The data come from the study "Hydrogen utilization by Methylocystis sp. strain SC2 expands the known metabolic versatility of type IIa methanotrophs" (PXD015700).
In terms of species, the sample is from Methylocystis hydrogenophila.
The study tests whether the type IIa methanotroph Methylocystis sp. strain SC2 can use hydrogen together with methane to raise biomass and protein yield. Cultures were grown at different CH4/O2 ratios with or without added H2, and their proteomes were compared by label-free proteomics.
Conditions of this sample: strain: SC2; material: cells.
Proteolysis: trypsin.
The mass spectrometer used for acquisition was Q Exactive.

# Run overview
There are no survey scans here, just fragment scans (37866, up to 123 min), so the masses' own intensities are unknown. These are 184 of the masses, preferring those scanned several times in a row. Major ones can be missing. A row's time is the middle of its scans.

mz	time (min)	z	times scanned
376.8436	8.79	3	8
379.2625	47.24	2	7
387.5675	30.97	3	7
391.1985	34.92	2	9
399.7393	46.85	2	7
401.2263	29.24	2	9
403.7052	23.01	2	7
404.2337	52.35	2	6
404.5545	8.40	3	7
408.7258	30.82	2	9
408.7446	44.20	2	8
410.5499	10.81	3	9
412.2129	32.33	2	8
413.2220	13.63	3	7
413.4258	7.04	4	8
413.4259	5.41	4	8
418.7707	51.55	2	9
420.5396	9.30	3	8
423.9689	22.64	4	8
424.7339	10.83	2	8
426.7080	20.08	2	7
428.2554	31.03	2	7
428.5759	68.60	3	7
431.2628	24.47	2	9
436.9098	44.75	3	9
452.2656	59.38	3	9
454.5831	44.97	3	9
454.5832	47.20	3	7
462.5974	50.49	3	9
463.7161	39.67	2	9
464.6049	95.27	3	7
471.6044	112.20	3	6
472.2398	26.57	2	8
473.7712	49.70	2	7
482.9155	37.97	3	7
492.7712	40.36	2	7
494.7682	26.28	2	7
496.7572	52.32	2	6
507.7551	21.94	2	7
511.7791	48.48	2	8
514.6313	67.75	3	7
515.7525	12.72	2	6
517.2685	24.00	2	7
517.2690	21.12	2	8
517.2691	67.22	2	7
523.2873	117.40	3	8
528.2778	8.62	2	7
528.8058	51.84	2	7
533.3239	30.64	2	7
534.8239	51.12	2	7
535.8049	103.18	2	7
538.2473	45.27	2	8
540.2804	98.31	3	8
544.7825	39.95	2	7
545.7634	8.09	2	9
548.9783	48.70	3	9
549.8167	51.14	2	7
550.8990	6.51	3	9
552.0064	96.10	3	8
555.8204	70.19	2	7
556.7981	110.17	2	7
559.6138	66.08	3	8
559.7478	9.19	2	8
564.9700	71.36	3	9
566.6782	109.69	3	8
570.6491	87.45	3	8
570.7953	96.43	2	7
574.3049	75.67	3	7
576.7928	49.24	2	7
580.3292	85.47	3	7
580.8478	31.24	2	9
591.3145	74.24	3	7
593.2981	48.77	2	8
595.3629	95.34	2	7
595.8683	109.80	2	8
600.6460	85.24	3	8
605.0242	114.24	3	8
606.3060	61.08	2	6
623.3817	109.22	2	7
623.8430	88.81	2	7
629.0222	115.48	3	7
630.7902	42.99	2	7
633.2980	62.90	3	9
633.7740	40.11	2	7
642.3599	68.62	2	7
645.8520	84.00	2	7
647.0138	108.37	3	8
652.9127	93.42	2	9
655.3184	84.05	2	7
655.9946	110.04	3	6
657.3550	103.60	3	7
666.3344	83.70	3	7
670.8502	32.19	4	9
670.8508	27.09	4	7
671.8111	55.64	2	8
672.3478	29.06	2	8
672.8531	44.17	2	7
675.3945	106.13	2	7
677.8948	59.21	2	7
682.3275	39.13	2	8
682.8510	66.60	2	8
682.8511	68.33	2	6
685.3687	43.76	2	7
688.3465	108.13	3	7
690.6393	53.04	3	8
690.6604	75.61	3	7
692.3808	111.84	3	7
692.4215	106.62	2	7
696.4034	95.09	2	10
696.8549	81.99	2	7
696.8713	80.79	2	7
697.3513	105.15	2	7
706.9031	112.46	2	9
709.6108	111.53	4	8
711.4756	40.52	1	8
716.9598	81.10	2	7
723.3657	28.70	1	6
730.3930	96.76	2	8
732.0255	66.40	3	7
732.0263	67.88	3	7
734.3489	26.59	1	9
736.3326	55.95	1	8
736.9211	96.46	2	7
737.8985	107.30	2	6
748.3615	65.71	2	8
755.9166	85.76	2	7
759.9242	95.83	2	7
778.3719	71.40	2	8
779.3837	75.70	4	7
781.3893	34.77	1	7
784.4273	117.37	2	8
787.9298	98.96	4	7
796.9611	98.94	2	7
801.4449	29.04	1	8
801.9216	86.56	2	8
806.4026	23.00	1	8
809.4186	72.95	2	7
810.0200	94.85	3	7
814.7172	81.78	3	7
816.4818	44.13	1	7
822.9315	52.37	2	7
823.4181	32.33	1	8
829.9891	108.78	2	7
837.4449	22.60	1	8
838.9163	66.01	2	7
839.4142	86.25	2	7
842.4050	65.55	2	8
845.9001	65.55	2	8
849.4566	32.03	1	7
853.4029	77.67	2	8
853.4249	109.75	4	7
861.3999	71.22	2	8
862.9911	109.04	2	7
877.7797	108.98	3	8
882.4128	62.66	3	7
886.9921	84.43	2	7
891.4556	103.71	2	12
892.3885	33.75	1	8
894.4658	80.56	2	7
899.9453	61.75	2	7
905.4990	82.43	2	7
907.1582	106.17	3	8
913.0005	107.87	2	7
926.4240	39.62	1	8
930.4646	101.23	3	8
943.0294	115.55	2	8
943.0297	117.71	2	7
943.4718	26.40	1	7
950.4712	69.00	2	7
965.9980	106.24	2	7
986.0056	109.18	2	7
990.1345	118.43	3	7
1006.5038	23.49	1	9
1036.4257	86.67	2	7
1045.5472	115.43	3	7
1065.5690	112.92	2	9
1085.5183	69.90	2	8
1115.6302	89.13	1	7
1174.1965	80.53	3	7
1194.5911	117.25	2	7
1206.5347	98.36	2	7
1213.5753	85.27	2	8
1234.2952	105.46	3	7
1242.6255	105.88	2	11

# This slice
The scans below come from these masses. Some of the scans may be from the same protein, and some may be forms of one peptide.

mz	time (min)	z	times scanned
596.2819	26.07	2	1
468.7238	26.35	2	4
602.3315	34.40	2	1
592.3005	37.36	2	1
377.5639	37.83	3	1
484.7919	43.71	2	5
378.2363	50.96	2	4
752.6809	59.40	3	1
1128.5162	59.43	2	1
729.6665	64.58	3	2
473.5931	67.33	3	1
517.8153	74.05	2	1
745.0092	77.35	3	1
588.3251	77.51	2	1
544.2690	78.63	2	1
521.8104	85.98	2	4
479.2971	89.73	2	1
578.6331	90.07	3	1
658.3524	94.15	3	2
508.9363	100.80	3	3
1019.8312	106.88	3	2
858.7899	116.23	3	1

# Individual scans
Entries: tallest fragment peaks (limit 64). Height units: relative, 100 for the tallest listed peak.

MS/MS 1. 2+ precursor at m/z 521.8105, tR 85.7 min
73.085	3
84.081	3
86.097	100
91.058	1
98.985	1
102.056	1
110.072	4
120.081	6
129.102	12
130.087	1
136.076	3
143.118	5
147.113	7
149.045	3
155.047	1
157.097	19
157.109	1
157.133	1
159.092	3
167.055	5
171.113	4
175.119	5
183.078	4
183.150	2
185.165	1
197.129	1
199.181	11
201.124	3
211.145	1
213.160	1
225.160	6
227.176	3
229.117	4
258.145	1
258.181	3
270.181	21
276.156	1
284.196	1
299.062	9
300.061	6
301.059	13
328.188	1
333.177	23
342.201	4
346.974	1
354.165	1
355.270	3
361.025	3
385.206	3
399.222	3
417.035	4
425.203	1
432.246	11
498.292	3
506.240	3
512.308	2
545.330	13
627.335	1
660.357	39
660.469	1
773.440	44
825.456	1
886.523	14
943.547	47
Identified fragments: no ion series assigned
Top candidate: no reliable match

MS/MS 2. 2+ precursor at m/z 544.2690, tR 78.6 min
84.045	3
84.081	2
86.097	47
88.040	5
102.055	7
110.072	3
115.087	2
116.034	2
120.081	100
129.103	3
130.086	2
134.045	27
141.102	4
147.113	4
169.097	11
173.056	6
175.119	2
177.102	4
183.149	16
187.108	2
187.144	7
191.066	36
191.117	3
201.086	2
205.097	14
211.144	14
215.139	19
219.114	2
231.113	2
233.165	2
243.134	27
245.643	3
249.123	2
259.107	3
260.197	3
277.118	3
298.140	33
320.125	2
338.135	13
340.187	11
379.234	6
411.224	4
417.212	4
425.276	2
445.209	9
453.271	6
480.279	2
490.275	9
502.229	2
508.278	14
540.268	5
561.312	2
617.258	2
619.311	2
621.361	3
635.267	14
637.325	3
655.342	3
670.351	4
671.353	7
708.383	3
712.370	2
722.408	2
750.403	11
Identified fragments: no ion series assigned
Top candidate: unassigned

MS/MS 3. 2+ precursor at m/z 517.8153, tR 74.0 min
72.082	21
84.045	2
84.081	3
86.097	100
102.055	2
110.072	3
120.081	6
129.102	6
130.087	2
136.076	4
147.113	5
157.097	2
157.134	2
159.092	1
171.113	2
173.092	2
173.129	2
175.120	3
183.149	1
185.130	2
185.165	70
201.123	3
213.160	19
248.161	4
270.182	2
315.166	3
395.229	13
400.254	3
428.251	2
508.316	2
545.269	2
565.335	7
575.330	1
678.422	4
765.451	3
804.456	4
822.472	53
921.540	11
Identified fragments:
y1: 147.113
y2: 248.161
y3: 395.229
y4: 508.316
y5: 565.335
y6: 678.422
y7: 765.451
y8: 822.472
y9: 921.540
b2: 213.160
b3: 270.182
y1-H2O: 129.102
y1-NH3: 130.087
y8-H2O: 804.456
a2: 185.165
int. VG: 157.097
int. LG: 171.113
int. SL-CO: 173.129
int. SL: 201.123
int. GSLG: 315.166
immonium V: 72.082
immonium K-NH3: 84.081
immonium L/I: 86.097
immonium F: 120.081
Top candidate: IVGSLGIFTK
Certainty: 0.99
Alternatives: none found
Protein: Uptake hydrogenase large subunit (EHO51_10365, A0A3G8M5U7, Methylocystis rosea)

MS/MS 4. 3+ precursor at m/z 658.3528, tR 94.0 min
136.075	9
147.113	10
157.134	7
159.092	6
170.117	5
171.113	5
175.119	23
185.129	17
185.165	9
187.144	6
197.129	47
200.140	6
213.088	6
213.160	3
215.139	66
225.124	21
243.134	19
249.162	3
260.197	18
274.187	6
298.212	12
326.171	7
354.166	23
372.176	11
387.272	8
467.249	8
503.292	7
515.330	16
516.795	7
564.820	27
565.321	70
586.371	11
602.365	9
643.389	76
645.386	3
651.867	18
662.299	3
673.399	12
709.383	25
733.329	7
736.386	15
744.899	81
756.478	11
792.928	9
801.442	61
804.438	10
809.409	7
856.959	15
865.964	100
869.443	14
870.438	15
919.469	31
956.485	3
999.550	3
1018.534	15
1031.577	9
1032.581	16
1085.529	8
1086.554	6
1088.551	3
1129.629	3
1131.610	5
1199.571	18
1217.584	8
Identified fragments: no ion series assigned
Top candidate: no confident match
A peptide near this m/z would explain some peaks: LALVDMAVSQLR (2+, m/z 658.37): y1 175.119, b2 185.129, b3 298.212, y4 503.292, y5 602.365, y6 673.399, y7 804.438, y8 919.469, y9 1018.534

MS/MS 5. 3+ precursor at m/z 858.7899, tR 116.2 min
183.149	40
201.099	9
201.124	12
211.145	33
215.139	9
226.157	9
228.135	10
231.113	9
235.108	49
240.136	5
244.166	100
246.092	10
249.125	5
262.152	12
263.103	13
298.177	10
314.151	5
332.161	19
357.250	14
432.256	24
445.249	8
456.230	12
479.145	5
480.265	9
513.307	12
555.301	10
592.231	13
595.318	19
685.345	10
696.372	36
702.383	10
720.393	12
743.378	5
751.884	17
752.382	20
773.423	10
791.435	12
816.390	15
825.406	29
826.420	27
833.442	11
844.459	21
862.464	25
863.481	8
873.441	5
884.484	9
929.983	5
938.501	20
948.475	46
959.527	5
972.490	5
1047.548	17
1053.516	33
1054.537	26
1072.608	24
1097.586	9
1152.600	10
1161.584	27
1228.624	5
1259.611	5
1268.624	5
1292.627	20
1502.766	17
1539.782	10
Identified fragments:
y2: 244.166
y3: 357.250
y7: 833.442
y8: 948.475
y9: 1047.548
y10: 1161.584
y11: 1292.627
y13: 1502.766
y13++: 751.884
b2: 249.125
b7: 720.393
b8: 791.435
b9: 862.464
b10: 959.527
b11: 1072.608
y2-H2O: 226.157
y10-CH4SO: 1097.586
y11-CH4SO: 1228.624
y13-NH3++: 743.378
b2-H2O: 231.113
b3-H2O: 332.161
b4-H2O: 445.249
b7-H2O: 702.383
b8-H2O: 773.423
b9-H2O: 844.459
int. PL-CO: 183.149
int. PL: 211.145
int. TL: 215.139
int. GVA: 228.135
int. AAP: 240.136
int. MN: 246.092
int. PIMN: 456.230
int. DTDM[+15.9949]: 479.145
int. PIMNV: 555.301
y13++ isotope: 752.382
Top candidate: FTTLTGVAAPLPIMNVDTDM[+15.9949]IIPK
Certainty: 0.99
Alternatives: none found
Protein: 3-isopropylmalate dehydratase small subunit (leuD, A0ABX6EJY0, Methylocystis rosea)

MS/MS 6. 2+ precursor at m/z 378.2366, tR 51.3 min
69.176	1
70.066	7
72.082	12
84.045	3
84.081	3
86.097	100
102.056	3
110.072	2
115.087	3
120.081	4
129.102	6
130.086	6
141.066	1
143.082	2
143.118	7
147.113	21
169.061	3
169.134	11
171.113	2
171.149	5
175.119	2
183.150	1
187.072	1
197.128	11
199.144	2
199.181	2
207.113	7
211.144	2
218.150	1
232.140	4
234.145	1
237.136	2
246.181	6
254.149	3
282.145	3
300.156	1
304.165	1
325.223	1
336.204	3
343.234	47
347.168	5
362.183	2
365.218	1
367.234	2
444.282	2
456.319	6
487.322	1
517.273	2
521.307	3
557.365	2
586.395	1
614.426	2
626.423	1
Identified fragments:
y1: 147.113
y2: 246.181
y3: 343.234
y4: 456.319
y6: 626.423
b2: 187.072
b3: 300.156
y1-H2O: 129.102
y1-NH3: 130.086
y3-H2O: 325.223
b2-H2O: 169.061
b3-H2O: 282.145
a1: 102.056
int. GL-CO: 143.118
int. PV-CO: 169.134
int. GL: 171.113
int. LP-CO: 183.150
int. PV: 197.128
int. LP: 211.144
immonium P: 70.066
immonium V: 72.082
immonium E-H2O: 84.045
immonium K-NH3: 84.081
immonium L/I: 86.097
Top candidate: EGLLPVK
Certainty: 0.99
Alternatives: none found
Protein: Small ribosomal subunit protein bS21 (rpsU, A0A3G8M2R3, Methylocystis rosea)

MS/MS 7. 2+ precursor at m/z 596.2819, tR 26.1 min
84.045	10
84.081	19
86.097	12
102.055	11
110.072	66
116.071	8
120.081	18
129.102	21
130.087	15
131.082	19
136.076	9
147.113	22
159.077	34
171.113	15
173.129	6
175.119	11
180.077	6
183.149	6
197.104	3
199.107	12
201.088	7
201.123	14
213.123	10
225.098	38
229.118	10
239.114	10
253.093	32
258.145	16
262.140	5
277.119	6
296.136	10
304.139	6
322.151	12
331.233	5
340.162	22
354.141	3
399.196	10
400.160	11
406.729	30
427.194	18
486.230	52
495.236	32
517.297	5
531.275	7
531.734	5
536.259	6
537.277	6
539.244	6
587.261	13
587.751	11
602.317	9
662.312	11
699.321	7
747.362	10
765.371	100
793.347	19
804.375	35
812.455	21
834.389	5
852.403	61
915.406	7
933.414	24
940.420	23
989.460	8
Identified fragments:
y1: 175.119
y5: 537.277
y7: 765.371
y8: 852.403
y9: 989.460
y9++: 495.236
b3: 340.162
b4: 427.194
y7-H2O: 747.362
y8-H2O: 834.389
y9-H2O++: 486.230
b3-H2O: 322.151
a4: 399.196
immonium H: 110.072
immonium F: 120.081
Top candidate: TTHSPMFGASR
Certainty: 0.99
Alternatives: none found
Protein: Uptake hydrogenase large subunit (EHO51_10365, A0A3G8M5U7, Methylocystis rosea)
Probable second peptide in the scan: SAVEGDDADAIK (2+, m/z 595.78): y1 147.113, b2 159.077, b3 258.145, y3 331.233, y5 517.297, y8 804.375, y9 933.414

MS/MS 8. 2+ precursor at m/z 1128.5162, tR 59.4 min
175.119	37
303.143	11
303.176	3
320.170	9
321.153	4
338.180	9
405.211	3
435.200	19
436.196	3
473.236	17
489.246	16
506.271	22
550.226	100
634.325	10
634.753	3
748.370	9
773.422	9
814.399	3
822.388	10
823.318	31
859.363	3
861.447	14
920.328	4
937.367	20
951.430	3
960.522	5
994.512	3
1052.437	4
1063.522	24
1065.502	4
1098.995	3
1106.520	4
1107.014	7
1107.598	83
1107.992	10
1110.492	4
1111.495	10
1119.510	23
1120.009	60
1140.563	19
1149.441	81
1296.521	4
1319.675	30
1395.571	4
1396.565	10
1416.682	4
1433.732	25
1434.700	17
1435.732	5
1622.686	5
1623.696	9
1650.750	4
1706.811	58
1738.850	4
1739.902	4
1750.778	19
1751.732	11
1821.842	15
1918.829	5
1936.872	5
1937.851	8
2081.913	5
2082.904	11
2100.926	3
Identified fragments:
y1: 175.119
y2: 338.180
y4: 506.271
y5: 634.325
y6: 748.370
y7: 861.447
y8: 960.522
y9: 1107.598
y11: 1319.675
y12: 1433.732
y15: 1706.811
y16: 1821.842
y17: 1936.872
b2: 320.170
b3: 435.200
b4: 550.226
b7: 823.318
b8: 937.367
b10: 1149.441
b11: 1296.521
b12: 1395.571
b14: 1622.686
b15: 1750.778
b17: 1918.829
b18: 2081.913
y2-NH3: 321.153
y4-NH3: 489.246
y12-NH3: 1416.682
b2-NH3: 303.143
b8-NH3: 920.328
b17-NH3++: 951.430
precursor-H2O++: 1119.510
precursor-NH3++: 1120.009
b14 isotope: 1623.696
b18 isotope: 2082.904
Top candidate: YRDDGSENPDFVLNQPAYR
Certainty: 0.99
Alternatives: none found
Protein: 3-isopropylmalate dehydratase small subunit (leuD, A0ABX6EJY0, Methylocystis rosea)

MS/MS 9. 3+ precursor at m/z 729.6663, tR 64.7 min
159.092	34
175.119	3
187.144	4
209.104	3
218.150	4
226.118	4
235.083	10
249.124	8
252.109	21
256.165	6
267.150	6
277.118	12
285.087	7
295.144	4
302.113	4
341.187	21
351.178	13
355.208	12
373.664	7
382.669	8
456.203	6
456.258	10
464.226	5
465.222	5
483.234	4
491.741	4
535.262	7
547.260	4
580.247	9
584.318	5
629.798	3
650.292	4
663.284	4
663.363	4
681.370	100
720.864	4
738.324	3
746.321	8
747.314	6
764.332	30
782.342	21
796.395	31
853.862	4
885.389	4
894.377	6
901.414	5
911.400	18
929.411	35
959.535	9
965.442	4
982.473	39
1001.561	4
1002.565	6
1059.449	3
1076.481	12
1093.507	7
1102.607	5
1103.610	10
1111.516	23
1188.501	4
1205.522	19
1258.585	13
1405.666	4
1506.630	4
Identified fragments:
y2: 218.150
y3: 355.208
y4: 456.258
y5: 584.318
y6: 681.370
y6++: 341.187
y7: 796.395
y8: 982.473
y8++: 491.741
y9: 1111.516
y10: 1258.585
y10++: 629.798
y11: 1405.666
b2: 252.109
b3: 351.178
b4: 465.222
b5: 580.247
b7: 782.342
b8: 929.411
b9: 1076.481
b10: 1205.522
b12: 1506.630
y6-H2O: 663.363
y8-NH3: 965.442
y9-H2O: 1093.507
y9-H2O++: 547.260
b2-NH3: 235.083
b6-H2O: 663.284
b7-H2O: 764.332
b7-H2O++: 382.669
b8-H2O: 911.400
b8-H2O++: 456.203
b9-NH3: 1059.449
b10-NH3: 1188.501
a8: 901.414
int. HA: 209.104
int. PQ: 226.118
int. TF: 249.124
int. FF-CO: 267.150
int. FE: 277.118
int. FF: 295.144
int. WD: 302.113
int. PQTH: 464.226
int. PQTHA: 535.262
immonium W: 159.092
Top candidate: NHVNDTTFFEWDPQTHAK
Certainty: 0.98
Alternatives: none found
Protein: ParA family protein (EHO51_09715, A0A3G8M5X7, Methylocystis rosea)

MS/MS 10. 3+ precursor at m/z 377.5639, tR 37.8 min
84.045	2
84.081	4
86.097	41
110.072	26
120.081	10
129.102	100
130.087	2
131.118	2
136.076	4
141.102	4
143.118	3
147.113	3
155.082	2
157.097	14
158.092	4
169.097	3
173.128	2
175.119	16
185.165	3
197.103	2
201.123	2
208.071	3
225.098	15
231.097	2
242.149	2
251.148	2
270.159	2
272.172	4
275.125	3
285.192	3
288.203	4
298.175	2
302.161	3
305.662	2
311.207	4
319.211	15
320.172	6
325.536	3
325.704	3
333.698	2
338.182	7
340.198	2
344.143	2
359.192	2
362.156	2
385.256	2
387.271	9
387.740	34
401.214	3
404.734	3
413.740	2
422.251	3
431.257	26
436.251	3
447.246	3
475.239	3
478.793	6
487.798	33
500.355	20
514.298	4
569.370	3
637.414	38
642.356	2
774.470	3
Identified fragments:
y1: 175.119
y2: 288.203
y3: 387.271
y4: 500.355
y5: 637.414
y5++: 319.211
y6: 774.470
y6++: 387.740
y7++: 431.257
y8++: 487.798
y8+++: 325.536
b2: 157.097
b9++: 478.793
y1-NH3: 158.092
a2: 129.102
int. LS-CO: 173.128
int. SH-CO: 197.103
int. LS: 201.123
int. SH: 225.098
int. HL: 251.148
int. HH: 275.125
int. LSH-H2O: 320.172
int. LSH: 338.182
int. SHH: 362.156
int. LSHH: 475.239
immonium L/I: 86.097
immonium H: 110.072
Top candidate: GVLSHHLVIR
Certainty: 0.99
Alternatives: none found
Protein: Uptake hydrogenase large subunit (EHO51_10365, A0A3G8M5U7, Methylocystis rosea)

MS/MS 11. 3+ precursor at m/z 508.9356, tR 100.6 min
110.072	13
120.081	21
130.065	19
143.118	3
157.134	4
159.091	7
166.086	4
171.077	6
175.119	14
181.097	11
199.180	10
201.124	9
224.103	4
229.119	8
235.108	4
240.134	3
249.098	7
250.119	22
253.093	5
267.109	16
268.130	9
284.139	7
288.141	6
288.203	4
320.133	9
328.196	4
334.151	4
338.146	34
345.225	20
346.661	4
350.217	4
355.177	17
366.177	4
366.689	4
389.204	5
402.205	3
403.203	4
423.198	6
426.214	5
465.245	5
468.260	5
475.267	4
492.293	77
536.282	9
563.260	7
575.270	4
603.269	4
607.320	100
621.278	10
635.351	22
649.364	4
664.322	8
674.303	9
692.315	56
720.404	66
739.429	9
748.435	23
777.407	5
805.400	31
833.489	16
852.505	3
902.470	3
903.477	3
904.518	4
Identified fragments:
y1: 175.119
y2: 288.203
y3: 345.225
y4: 492.293
y5: 607.320
y6: 720.404
y7: 833.489
y8: 904.518
b2: 267.109
b3: 338.146
b5: 621.278
b6: 692.315
b6++: 346.661
b7: 805.400
b7++: 403.203
y3-NH3: 328.196
y4-NH3: 475.267
b2-H2O: 249.098
b3-H2O: 320.133
b5-H2O: 603.269
b6-H2O: 674.303
a6: 664.322
a7: 777.407
int. LD-CO: 201.124
int. LD: 229.119
int. PW: 284.139
int. APW: 355.177
int. APWA: 426.214
int. PWAL: 468.260
immonium H: 110.072
immonium F: 120.081
immonium W: 159.091
Top candidate: EHAPWALLDFGLR
Certainty: 0.99
Alternatives: none found
Protein: 3-isopropylmalate dehydratase small subunit (leuD, A0ABX6EJY0, Methylocystis rosea)

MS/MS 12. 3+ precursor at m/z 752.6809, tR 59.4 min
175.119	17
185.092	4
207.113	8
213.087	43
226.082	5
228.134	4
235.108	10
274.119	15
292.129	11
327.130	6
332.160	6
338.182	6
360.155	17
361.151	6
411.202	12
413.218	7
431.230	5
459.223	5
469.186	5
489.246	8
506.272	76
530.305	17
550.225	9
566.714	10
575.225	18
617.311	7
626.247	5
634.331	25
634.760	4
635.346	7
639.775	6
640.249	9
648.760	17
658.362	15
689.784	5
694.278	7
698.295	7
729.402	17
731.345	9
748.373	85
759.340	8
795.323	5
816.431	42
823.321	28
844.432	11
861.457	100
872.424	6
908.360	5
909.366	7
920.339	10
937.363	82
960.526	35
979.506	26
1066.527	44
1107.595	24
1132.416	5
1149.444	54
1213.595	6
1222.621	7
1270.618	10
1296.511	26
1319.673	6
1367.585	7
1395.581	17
Same neutral mass as scan 8, in a different charge state and at about the same time. The peaks in common include that scan's y2, y4, y5, y6, y7, y8, y9 and y11.
Identified fragments:
y1: 175.119
y2: 338.182
y4: 506.272
y5: 634.331
y6: 748.373
y7: 861.457
y7++: 431.230
y8: 960.526
y9: 1107.595
y10: 1222.621
y11: 1319.673
b4: 550.225
b6: 694.278
b7: 823.321
b8: 937.363
b8++: 469.186
b10: 1149.444
b10++: 575.225
b11: 1296.511
b11++: 648.760
b12: 1395.581
b12++: 698.295
y4-NH3: 489.246
y6-NH3: 731.345
y7-NH3: 844.432
b8-NH3: 920.339
b10-NH3: 1132.416
b10-NH3++: 566.714
b11-NH3++: 640.249
b12-NH3++: 689.784
a7: 795.323
a8: 909.366
a12: 1367.585
int. PD-CO: 185.092
int. PD: 213.087
int. LN: 228.134
int. NPD: 327.130
int. PAY: 332.160
int. PDF: 360.155
int. PDFV: 459.223
Top candidate: YRDDGSENPDFVLNQPAYR
Certainty: 0.99
Alternatives: none found
Protein: 3-isopropylmalate dehydratase small subunit (leuD, A0ABX6EJY0, Methylocystis rosea)
Probable second peptide in the scan: FSGFSYSAQGGLQR (2+, m/z 752.86): b2 235.108, b3 292.129, y5 530.305, y6 658.362, y7 729.402, y8 816.431, y10 1066.527, y11 1213.595, y12 1270.618

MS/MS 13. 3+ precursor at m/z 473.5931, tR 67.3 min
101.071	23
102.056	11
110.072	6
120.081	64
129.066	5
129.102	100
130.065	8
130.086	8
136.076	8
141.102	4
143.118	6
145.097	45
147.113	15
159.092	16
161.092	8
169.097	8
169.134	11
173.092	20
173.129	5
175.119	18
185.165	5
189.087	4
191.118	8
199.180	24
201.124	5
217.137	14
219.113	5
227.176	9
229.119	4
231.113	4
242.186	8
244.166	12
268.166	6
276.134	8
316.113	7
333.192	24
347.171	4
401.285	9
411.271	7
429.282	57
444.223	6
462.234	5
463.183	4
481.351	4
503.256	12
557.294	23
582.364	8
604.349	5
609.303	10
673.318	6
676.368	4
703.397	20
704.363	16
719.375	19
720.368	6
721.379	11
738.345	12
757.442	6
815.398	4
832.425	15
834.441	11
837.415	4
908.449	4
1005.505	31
Identified fragments:
y1: 147.113
y2: 333.192
y3: 462.234
y4: 609.303
y5: 738.345
y6: 837.415
y7: 908.449
y8: 1005.505
y8++: 503.256
b2: 173.092
b6: 582.364
y1-H2O: 129.102
y1-NH3: 130.086
y3-H2O: 444.223
b3-H2O: 268.166
a2: 145.097
int. PAVEFE: 673.318
immonium E: 102.056
immonium F: 120.081
immonium W: 159.092
Top candidate: TALKPAVEFEWK
Certainty: 0.99
Alternatives: none found
Protein: Uptake hydrogenase large subunit (EHO51_10365, A0A3G8M5U7, Methylocystis rosea)

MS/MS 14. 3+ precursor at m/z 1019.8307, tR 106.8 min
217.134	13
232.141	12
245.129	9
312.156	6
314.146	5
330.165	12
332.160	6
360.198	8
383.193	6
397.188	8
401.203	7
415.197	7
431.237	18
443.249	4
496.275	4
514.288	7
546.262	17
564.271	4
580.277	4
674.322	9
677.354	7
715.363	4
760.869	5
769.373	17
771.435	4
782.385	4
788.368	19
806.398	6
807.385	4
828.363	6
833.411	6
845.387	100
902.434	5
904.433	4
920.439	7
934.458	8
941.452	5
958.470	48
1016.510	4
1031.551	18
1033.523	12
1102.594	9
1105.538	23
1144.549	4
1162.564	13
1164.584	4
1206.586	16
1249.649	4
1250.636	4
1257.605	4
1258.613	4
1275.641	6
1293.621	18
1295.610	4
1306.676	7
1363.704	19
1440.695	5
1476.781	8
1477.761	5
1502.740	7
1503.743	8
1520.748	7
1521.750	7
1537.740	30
Identified fragments:
y2: 232.141
y3: 360.198
y4: 431.237
y5: 546.262
y6: 674.322
y7: 788.368
y8: 845.387
y9: 958.470
y10: 1105.538
y11: 1206.586
y12: 1293.621
y13: 1440.695
y14: 1537.740
y14++: 769.373
b3: 330.165
b4: 443.249
b5: 514.288
b6: 677.354
b7: 806.398
b8: 934.458
b9: 1033.523
b10: 1162.564
b11: 1275.641
b14: 1520.748
y8-NH3: 828.363
y9-NH3: 941.452
y14-NH3++: 760.869
b3-H2O: 312.156
b5-H2O: 496.275
b10-H2O: 1144.549
b11-NH3: 1258.613
b14-H2O: 1502.740
int. PF-CO: 217.134
int. PF: 245.129
int. PFS: 332.160
int. SELA: 401.203
int. PFSTF: 580.277
b14-H2O isotope: 1503.743
b14 isotope: 1521.750
Top candidate: LSELAYEQVELSGTPFSTFIGNQDAQGR
Certainty: 0.99
Alternatives: none found
Protein: ParA family protein (EHO51_09715, A0A3G8M5X7, Methylocystis rosea)

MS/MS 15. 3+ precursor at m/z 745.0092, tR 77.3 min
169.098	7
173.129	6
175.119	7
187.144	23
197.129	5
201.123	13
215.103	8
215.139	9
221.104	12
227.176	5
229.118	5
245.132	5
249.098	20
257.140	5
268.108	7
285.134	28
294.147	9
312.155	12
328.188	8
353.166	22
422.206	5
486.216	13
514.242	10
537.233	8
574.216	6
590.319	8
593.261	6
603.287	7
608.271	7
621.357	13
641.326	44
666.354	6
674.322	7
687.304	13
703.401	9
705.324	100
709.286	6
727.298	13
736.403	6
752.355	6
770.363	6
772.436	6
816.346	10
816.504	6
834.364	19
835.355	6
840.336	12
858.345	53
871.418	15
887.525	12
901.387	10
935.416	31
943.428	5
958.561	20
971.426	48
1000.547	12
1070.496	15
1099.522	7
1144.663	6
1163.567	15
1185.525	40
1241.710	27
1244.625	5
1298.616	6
Identified fragments:
y5: 608.271
y6: 705.324
y6++: 353.166
y7: 834.364
y8: 935.416
b2: 285.134
b6: 727.298
b7: 858.345
b8: 971.426
b8++: 486.216
b9: 1070.496
b10: 1185.525
b10++: 593.261
b11: 1298.616
y6-H2O: 687.304
y7-H2O: 816.346
b6-H2O: 709.286
b7-H2O: 840.336
a2: 257.140
a8: 943.428
int. LT-CO: 187.144
int. LT-H2O: 197.129
int. DL-CO: 201.123
int. VD: 215.103
int. LT: 215.139
int. DL: 229.118
int. MI: 245.132
int. IVD: 328.188
int. PDETM: 574.216
Top candidate: FHPDETMIVDLTEPSDQMK
Certainty: 0.99
Alternatives: none found
Protein: ParA family protein (EHO51_09715, A0A3G8M5X7, Methylocystis rosea)

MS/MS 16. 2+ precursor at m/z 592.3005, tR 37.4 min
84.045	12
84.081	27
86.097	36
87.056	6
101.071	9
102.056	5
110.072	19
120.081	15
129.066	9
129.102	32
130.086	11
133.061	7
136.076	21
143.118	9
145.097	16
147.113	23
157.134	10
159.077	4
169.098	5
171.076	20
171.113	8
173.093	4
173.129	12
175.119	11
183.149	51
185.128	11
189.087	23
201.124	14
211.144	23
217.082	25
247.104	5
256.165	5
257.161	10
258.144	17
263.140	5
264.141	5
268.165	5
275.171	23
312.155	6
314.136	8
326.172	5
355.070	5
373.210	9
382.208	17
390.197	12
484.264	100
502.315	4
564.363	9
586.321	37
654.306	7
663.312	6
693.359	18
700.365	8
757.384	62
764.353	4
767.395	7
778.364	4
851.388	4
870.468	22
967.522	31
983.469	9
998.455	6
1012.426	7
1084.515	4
Identified fragments:
y1: 147.113
y2: 275.171
y3: 390.197
y5: 586.321
y6: 700.365
y7: 757.384
y8: 870.468
y9: 967.522
y9++: 484.264
b2: 217.082
b3: 314.136
y1-H2O: 129.102
y1-NH3: 130.086
y2-H2O: 257.161
y2-NH3: 258.144
a2: 189.087
int. LG-CO: 143.118
int. LG: 171.113
int. PL-CO: 183.149
int. PL: 211.144
int. PLG: 268.165
int. PVD: 312.155
int. DPL: 326.172
int. PLGN: 382.208
immonium Q-NH3: 84.045
immonium K-NH3: 84.081
immonium L/I: 86.097
immonium N: 87.056
immonium Q: 101.071
Top candidate: TDPLGNPVDQK
Certainty: 0.99
Alternatives: none found
Protein: Uptake hydrogenase large subunit (EHO51_10365, A0A3G8M5U7, Methylocystis rosea)

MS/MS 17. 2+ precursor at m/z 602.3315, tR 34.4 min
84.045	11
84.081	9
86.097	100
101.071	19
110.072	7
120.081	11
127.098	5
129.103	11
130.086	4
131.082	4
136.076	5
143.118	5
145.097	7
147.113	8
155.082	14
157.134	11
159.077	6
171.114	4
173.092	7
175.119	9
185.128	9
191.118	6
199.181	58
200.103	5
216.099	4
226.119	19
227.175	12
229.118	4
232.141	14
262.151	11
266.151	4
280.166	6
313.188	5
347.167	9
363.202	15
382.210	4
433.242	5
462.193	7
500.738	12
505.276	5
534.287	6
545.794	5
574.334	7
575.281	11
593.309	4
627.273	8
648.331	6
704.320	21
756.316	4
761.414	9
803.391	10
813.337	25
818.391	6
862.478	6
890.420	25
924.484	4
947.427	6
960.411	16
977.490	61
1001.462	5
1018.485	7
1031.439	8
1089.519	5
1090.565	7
Identified fragments:
y1: 147.113
y4: 433.242
y5: 534.287
y6: 648.331
y7: 761.414
y9: 977.490
y10: 1090.565
y10++: 545.794
b2: 227.175
y1-H2O: 129.103
y1-NH3: 130.086
a2: 199.181
immonium Q-NH3: 84.045
immonium K-NH3: 84.081
immonium L/I: 86.097
immonium Q: 101.071
Top candidate: IIDTLNTSQAK
Certainty: 0.99
Alternatives: none found
Protein: ParA family protein (EHO51_09715, A0A3G8M5X7, Methylocystis rosea)

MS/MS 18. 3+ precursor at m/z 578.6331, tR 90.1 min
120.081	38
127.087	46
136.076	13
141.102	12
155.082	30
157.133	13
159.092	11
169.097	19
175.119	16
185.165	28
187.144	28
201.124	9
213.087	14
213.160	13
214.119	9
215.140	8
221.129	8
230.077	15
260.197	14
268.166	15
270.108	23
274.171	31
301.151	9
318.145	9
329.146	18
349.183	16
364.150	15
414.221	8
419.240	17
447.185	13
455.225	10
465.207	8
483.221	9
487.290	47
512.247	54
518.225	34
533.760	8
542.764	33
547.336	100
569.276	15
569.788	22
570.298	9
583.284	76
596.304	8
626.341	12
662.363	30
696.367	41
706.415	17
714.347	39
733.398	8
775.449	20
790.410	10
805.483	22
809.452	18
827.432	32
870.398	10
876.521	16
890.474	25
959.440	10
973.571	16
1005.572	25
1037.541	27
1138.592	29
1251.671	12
Identified fragments:
y4: 547.336
y4++: 274.171
y5: 662.363
y6: 775.449
y7: 890.474
y8: 1037.541
y9: 1138.592
y10: 1251.671
y10++: 626.341
y14++: 790.410
b2: 155.082
b3: 270.108
b6: 483.221
b7: 596.304
b10: 959.440
b6-H2O: 465.207
a2: 127.087
a6: 455.225
int. GGV: 214.119
int. DGG: 230.077
int. DGGV: 329.146
int. TFD: 364.150
immonium F: 120.081
Top candidate: GPDGGVITFDIDPFRK
Certainty: 0.99
Alternatives: none found
Protein: 3-isopropylmalate dehydratase small subunit (leuD, A0ABX6EJY0, Methylocystis rosea)
Probable second peptide in the scan: LAPAVAFIDLK (2+, m/z 579.35): y2 260.197, y6 706.415, y7 805.483, y8 876.521, y9 973.571

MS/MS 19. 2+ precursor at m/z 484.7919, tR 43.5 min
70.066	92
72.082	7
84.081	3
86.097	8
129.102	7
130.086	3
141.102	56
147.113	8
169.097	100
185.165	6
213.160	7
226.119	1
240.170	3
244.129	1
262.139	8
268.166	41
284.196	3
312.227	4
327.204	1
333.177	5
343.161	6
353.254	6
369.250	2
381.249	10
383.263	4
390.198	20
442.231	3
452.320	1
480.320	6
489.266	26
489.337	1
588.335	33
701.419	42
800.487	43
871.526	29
Identified fragments:
y1: 147.113
y2: 262.139
y3: 333.177
y4: 390.198
y5: 489.266
y6: 588.335
y7: 701.419
y8: 800.487
y9: 871.526
b2: 169.097
b3: 268.166
b4: 381.249
b5: 480.320
y1-H2O: 129.102
y1-NH3: 130.086
y2-H2O: 244.129
a2: 141.102
a3: 240.170
a4: 353.254
a5: 452.320
int. VI-CO: 185.165
int. VI: 213.160
int. AVI: 284.196
int. VIV: 312.227
int. VVGA: 327.204
int. VGAD: 343.161
int. IVVG: 369.250
int. AVIV: 383.263
immonium P: 70.066
immonium V: 72.082
immonium K-NH3: 84.081
immonium L/I: 86.097
Top candidate: PAVIVVGADK
Certainty: 0.99
Alternatives: none found
Protein: ParA family protein (EHO51_09715, A0A3G8M5X7, Methylocystis rosea)

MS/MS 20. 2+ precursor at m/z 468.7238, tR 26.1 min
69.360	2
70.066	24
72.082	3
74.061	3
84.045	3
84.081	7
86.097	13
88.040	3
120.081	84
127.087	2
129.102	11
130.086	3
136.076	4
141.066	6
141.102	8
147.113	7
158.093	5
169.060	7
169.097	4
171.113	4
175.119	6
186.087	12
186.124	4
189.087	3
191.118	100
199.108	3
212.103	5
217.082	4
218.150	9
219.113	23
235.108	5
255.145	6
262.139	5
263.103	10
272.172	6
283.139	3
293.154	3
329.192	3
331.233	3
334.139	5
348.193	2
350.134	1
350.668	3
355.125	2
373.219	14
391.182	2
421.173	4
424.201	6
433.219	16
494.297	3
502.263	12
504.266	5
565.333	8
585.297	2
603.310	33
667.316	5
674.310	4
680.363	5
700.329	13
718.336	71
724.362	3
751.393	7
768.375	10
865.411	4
Identified fragments:
y1: 175.119
y2: 272.172
y3: 373.219
y4: 502.263
y5: 603.310
y6: 718.336
y7: 865.411
b2: 219.113
b3: 334.139
y1-NH3: 158.093
y2-NH3: 255.145
y5-H2O: 585.297
y5-H2O++: 293.154
y6-H2O: 700.329
y6-H2O++: 350.668
y7-H2O++: 424.201
a2: 191.118
int. TP-CO: 171.113
int. DT-CO: 189.087
int. TP: 199.108
int. DT: 217.082
int. FD-CO: 235.108
int. FD: 263.103
immonium P: 70.066
immonium T: 74.061
immonium E-H2O: 84.045
immonium D: 88.040
immonium F: 120.081
Top candidate: AFDTETPR
Certainty: 0.99
Alternatives: none found
Protein: ParA family protein (EHO51_09715, A0A3G8M5X7, Methylocystis rosea)

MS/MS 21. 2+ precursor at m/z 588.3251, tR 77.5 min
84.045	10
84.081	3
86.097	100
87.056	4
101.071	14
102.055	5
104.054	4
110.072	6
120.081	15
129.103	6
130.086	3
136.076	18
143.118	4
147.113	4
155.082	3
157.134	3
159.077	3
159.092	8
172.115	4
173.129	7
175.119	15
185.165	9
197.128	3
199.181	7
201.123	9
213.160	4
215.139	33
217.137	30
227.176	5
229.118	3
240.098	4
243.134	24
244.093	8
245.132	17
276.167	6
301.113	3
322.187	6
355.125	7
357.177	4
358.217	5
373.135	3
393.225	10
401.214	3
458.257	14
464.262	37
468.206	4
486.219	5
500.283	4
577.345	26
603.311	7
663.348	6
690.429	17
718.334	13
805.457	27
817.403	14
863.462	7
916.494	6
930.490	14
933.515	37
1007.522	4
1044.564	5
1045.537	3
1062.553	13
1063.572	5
Identified fragments:
y1: 175.119
y2: 322.187
y3: 393.225
y4: 464.262
y5: 577.345
y6: 690.429
y7: 805.457
y8: 933.515
y9: 1062.553
b2: 243.134
b4: 486.219
y8-NH3: 916.494
y8-H2O++: 458.257
y9-NH3: 1045.537
b4-H2O: 468.206
a2: 215.139
int. LI-CO: 199.181
int. DL-CO: 201.123
int. LI: 227.176
int. DL: 229.118
int. QD: 244.093
int. EQD-H2O: 355.125
int. QDL: 357.177
int. EQD: 373.135
immonium E-H2O: 84.045
immonium L/I: 86.097
immonium Q: 101.071
immonium E: 102.055
immonium F: 120.081
Top candidate: IEQDLIAAFR
Certainty: 0.99
Alternatives: none found
Protein: Galactokinase (galK, A0ABX6EIL2, Methylocystis rosea)

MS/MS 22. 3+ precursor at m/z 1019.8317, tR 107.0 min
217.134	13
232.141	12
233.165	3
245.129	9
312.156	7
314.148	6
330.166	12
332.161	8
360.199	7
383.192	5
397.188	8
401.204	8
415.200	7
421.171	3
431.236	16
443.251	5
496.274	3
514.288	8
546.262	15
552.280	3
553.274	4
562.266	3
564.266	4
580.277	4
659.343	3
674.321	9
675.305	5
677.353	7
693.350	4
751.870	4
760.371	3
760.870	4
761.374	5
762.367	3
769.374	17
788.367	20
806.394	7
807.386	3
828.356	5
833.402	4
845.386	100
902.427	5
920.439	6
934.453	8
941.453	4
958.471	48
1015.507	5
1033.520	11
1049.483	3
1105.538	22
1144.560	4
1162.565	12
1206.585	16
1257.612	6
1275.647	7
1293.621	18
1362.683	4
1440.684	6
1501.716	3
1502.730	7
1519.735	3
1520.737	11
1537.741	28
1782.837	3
Same precursor as scan 14 and at about the same time. Recurring here: scan 14's y8, y9, y10, y11, y12, y13, y14 and y14++.
Identified fragments:
y2: 232.141
y3: 360.199
y4: 431.236
y5: 546.262
y6: 674.321
y7: 788.367
y8: 845.386
y9: 958.471
y10: 1105.538
y10++: 553.274
y11: 1206.585
y12: 1293.621
y13: 1440.684
y14: 1537.741
y14++: 769.374
y17: 1782.837
b3: 330.166
b4: 443.251
b5: 514.288
b6: 677.353
b7: 806.394
b8: 934.453
b9: 1033.520
b10: 1162.565
b11: 1275.647
b12: 1362.683
b14: 1520.737
y8-NH3: 828.356
y9-NH3: 941.453
y14-H2O: 1519.735
y14-H2O++: 760.371
b3-H2O: 312.156
b5-H2O: 496.274
b6-H2O: 659.343
b9-H2O: 1015.507
b10-H2O: 1144.560
b14-H2O: 1502.730
int. PF-CO: 217.134
int. PF: 245.129
int. PFS-H2O: 314.148
int. PFS: 332.161
int. SELA: 401.204
int. YEQ: 421.171
int. PFSTF: 580.277
y14-H2O++ isotope: 760.870
y14-H2O++ 2nd isotope: 761.374
Top candidate: LSELAYEQVELSGTPFSTFIGNQDAQGR
Certainty: 0.99
Alternatives: none found
Protein: ParA family protein (EHO51_09715, A0A3G8M5X7, Methylocystis rosea)

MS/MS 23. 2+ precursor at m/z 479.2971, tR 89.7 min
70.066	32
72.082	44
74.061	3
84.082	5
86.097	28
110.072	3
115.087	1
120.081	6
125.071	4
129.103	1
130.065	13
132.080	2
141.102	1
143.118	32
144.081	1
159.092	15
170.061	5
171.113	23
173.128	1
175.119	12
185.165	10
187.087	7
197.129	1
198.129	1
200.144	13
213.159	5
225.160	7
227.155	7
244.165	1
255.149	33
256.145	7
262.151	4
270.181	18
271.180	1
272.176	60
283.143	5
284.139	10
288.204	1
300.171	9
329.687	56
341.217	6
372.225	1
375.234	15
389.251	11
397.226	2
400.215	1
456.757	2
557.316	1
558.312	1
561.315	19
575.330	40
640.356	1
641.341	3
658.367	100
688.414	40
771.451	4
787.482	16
Identified fragments:
y1: 175.119
y2: 288.204
y3: 389.251
y4: 575.330
y5: 688.414
y6: 787.482
b2: 171.113
b3: 270.181
y3-NH3: 372.225
y4-H2O: 557.316
a2: 143.118
immonium V: 72.082
immonium T: 74.061
immonium L/I: 86.097
immonium W: 159.092
Top candidate: GLVLWTLR
Certainty: 0.99
Alternatives: none found
Protein: Non-homologous end joining protein Ku (ku, A0A3G8M0P0, Methylocystis rosea)
Probable second peptide in the scan: WLPWLSR (2+, m/z 479.27): y2 262.151, b2 300.171, y3 375.234, b3 397.226, y4 561.315, y5 658.367, y6 771.451

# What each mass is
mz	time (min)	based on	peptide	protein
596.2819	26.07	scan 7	TTHSPMFGASR	Uptake hydrogenase large subunit (A0A3G8M5U7)
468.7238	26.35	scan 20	AFDTETPR	ParA family protein (A0A3G8M5X7)
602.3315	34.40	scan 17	IIDTLNTSQAK	ParA family protein (A0A3G8M5X7)
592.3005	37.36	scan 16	TDPLGNPVDQK	Uptake hydrogenase large subunit (A0A3G8M5U7)
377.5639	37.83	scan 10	GVLSHHLVIR	Uptake hydrogenase large subunit (A0A3G8M5U7)
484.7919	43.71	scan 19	PAVIVVGADK	ParA family protein (A0A3G8M5X7)
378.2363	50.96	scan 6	EGLLPVK	rpsU
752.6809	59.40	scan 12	YRDDGSENPDFVLNQPAYR	leuD
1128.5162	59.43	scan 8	YRDDGSENPDFVLNQPAYR	leuD
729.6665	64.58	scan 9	NHVNDTTFFEWDPQTHAK	ParA family protein (A0A3G8M5X7)
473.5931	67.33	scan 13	TALKPAVEFEWK	Uptake hydrogenase large subunit (A0A3G8M5U7)
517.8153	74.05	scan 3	IVGSLGIFTK	Uptake hydrogenase large subunit (A0A3G8M5U7)
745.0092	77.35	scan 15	FHPDETMIVDLTEPSDQMK	ParA family protein (A0A3G8M5X7)
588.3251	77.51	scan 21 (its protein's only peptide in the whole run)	IEQDLIAAFR	galK (rests on one peptide)
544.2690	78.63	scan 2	no label	-
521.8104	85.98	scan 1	no label	-
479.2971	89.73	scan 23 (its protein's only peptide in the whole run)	GLVLWTLR	Non-homologous end joining protein Ku (A0A3G8M0P0) (rests on one peptide)
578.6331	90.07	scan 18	GPDGGVITFDIDPFRK	leuD
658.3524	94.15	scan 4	no label	-
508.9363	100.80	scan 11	EHAPWALLDFGLR	leuD
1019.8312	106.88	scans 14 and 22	LSELAYEQVELSGTPFSTFIGNQDAQGR	ParA family protein (A0A3G8M5X7)
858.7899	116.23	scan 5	FTTLTGVAAPLPIMNVDTDM[+15.9949]IIPK	leuD

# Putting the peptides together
- Scans 3, 7, 10, 13 and 16: 5 peptides of Uptake hydrogenase large subunit (EHO51_10365, A0A3G8M5U7, Methylocystis rosea). These scans cover residues 32-41, 341-351, 429-440, 504-513 and 592-602 of its 606 residues.
- Scans 5, 8, 11, 12 and 18: 4 peptides of 3-isopropylmalate dehydratase small subunit (leuD, A0ABX6EJY0, Methylocystis rosea). These scans cover residues 4-27, 48-66, 84-96 and 152-167 of its 201 residues.
- Scans 9, 14, 15, 17, 19, 20 and 22: 6 peptides of ParA family protein (EHO51_09715, A0A3G8M5X7, Methylocystis rosea). These scans cover residues 38-47, 72-79, 85-114, 181-198 and 214-241 of its 278 residues.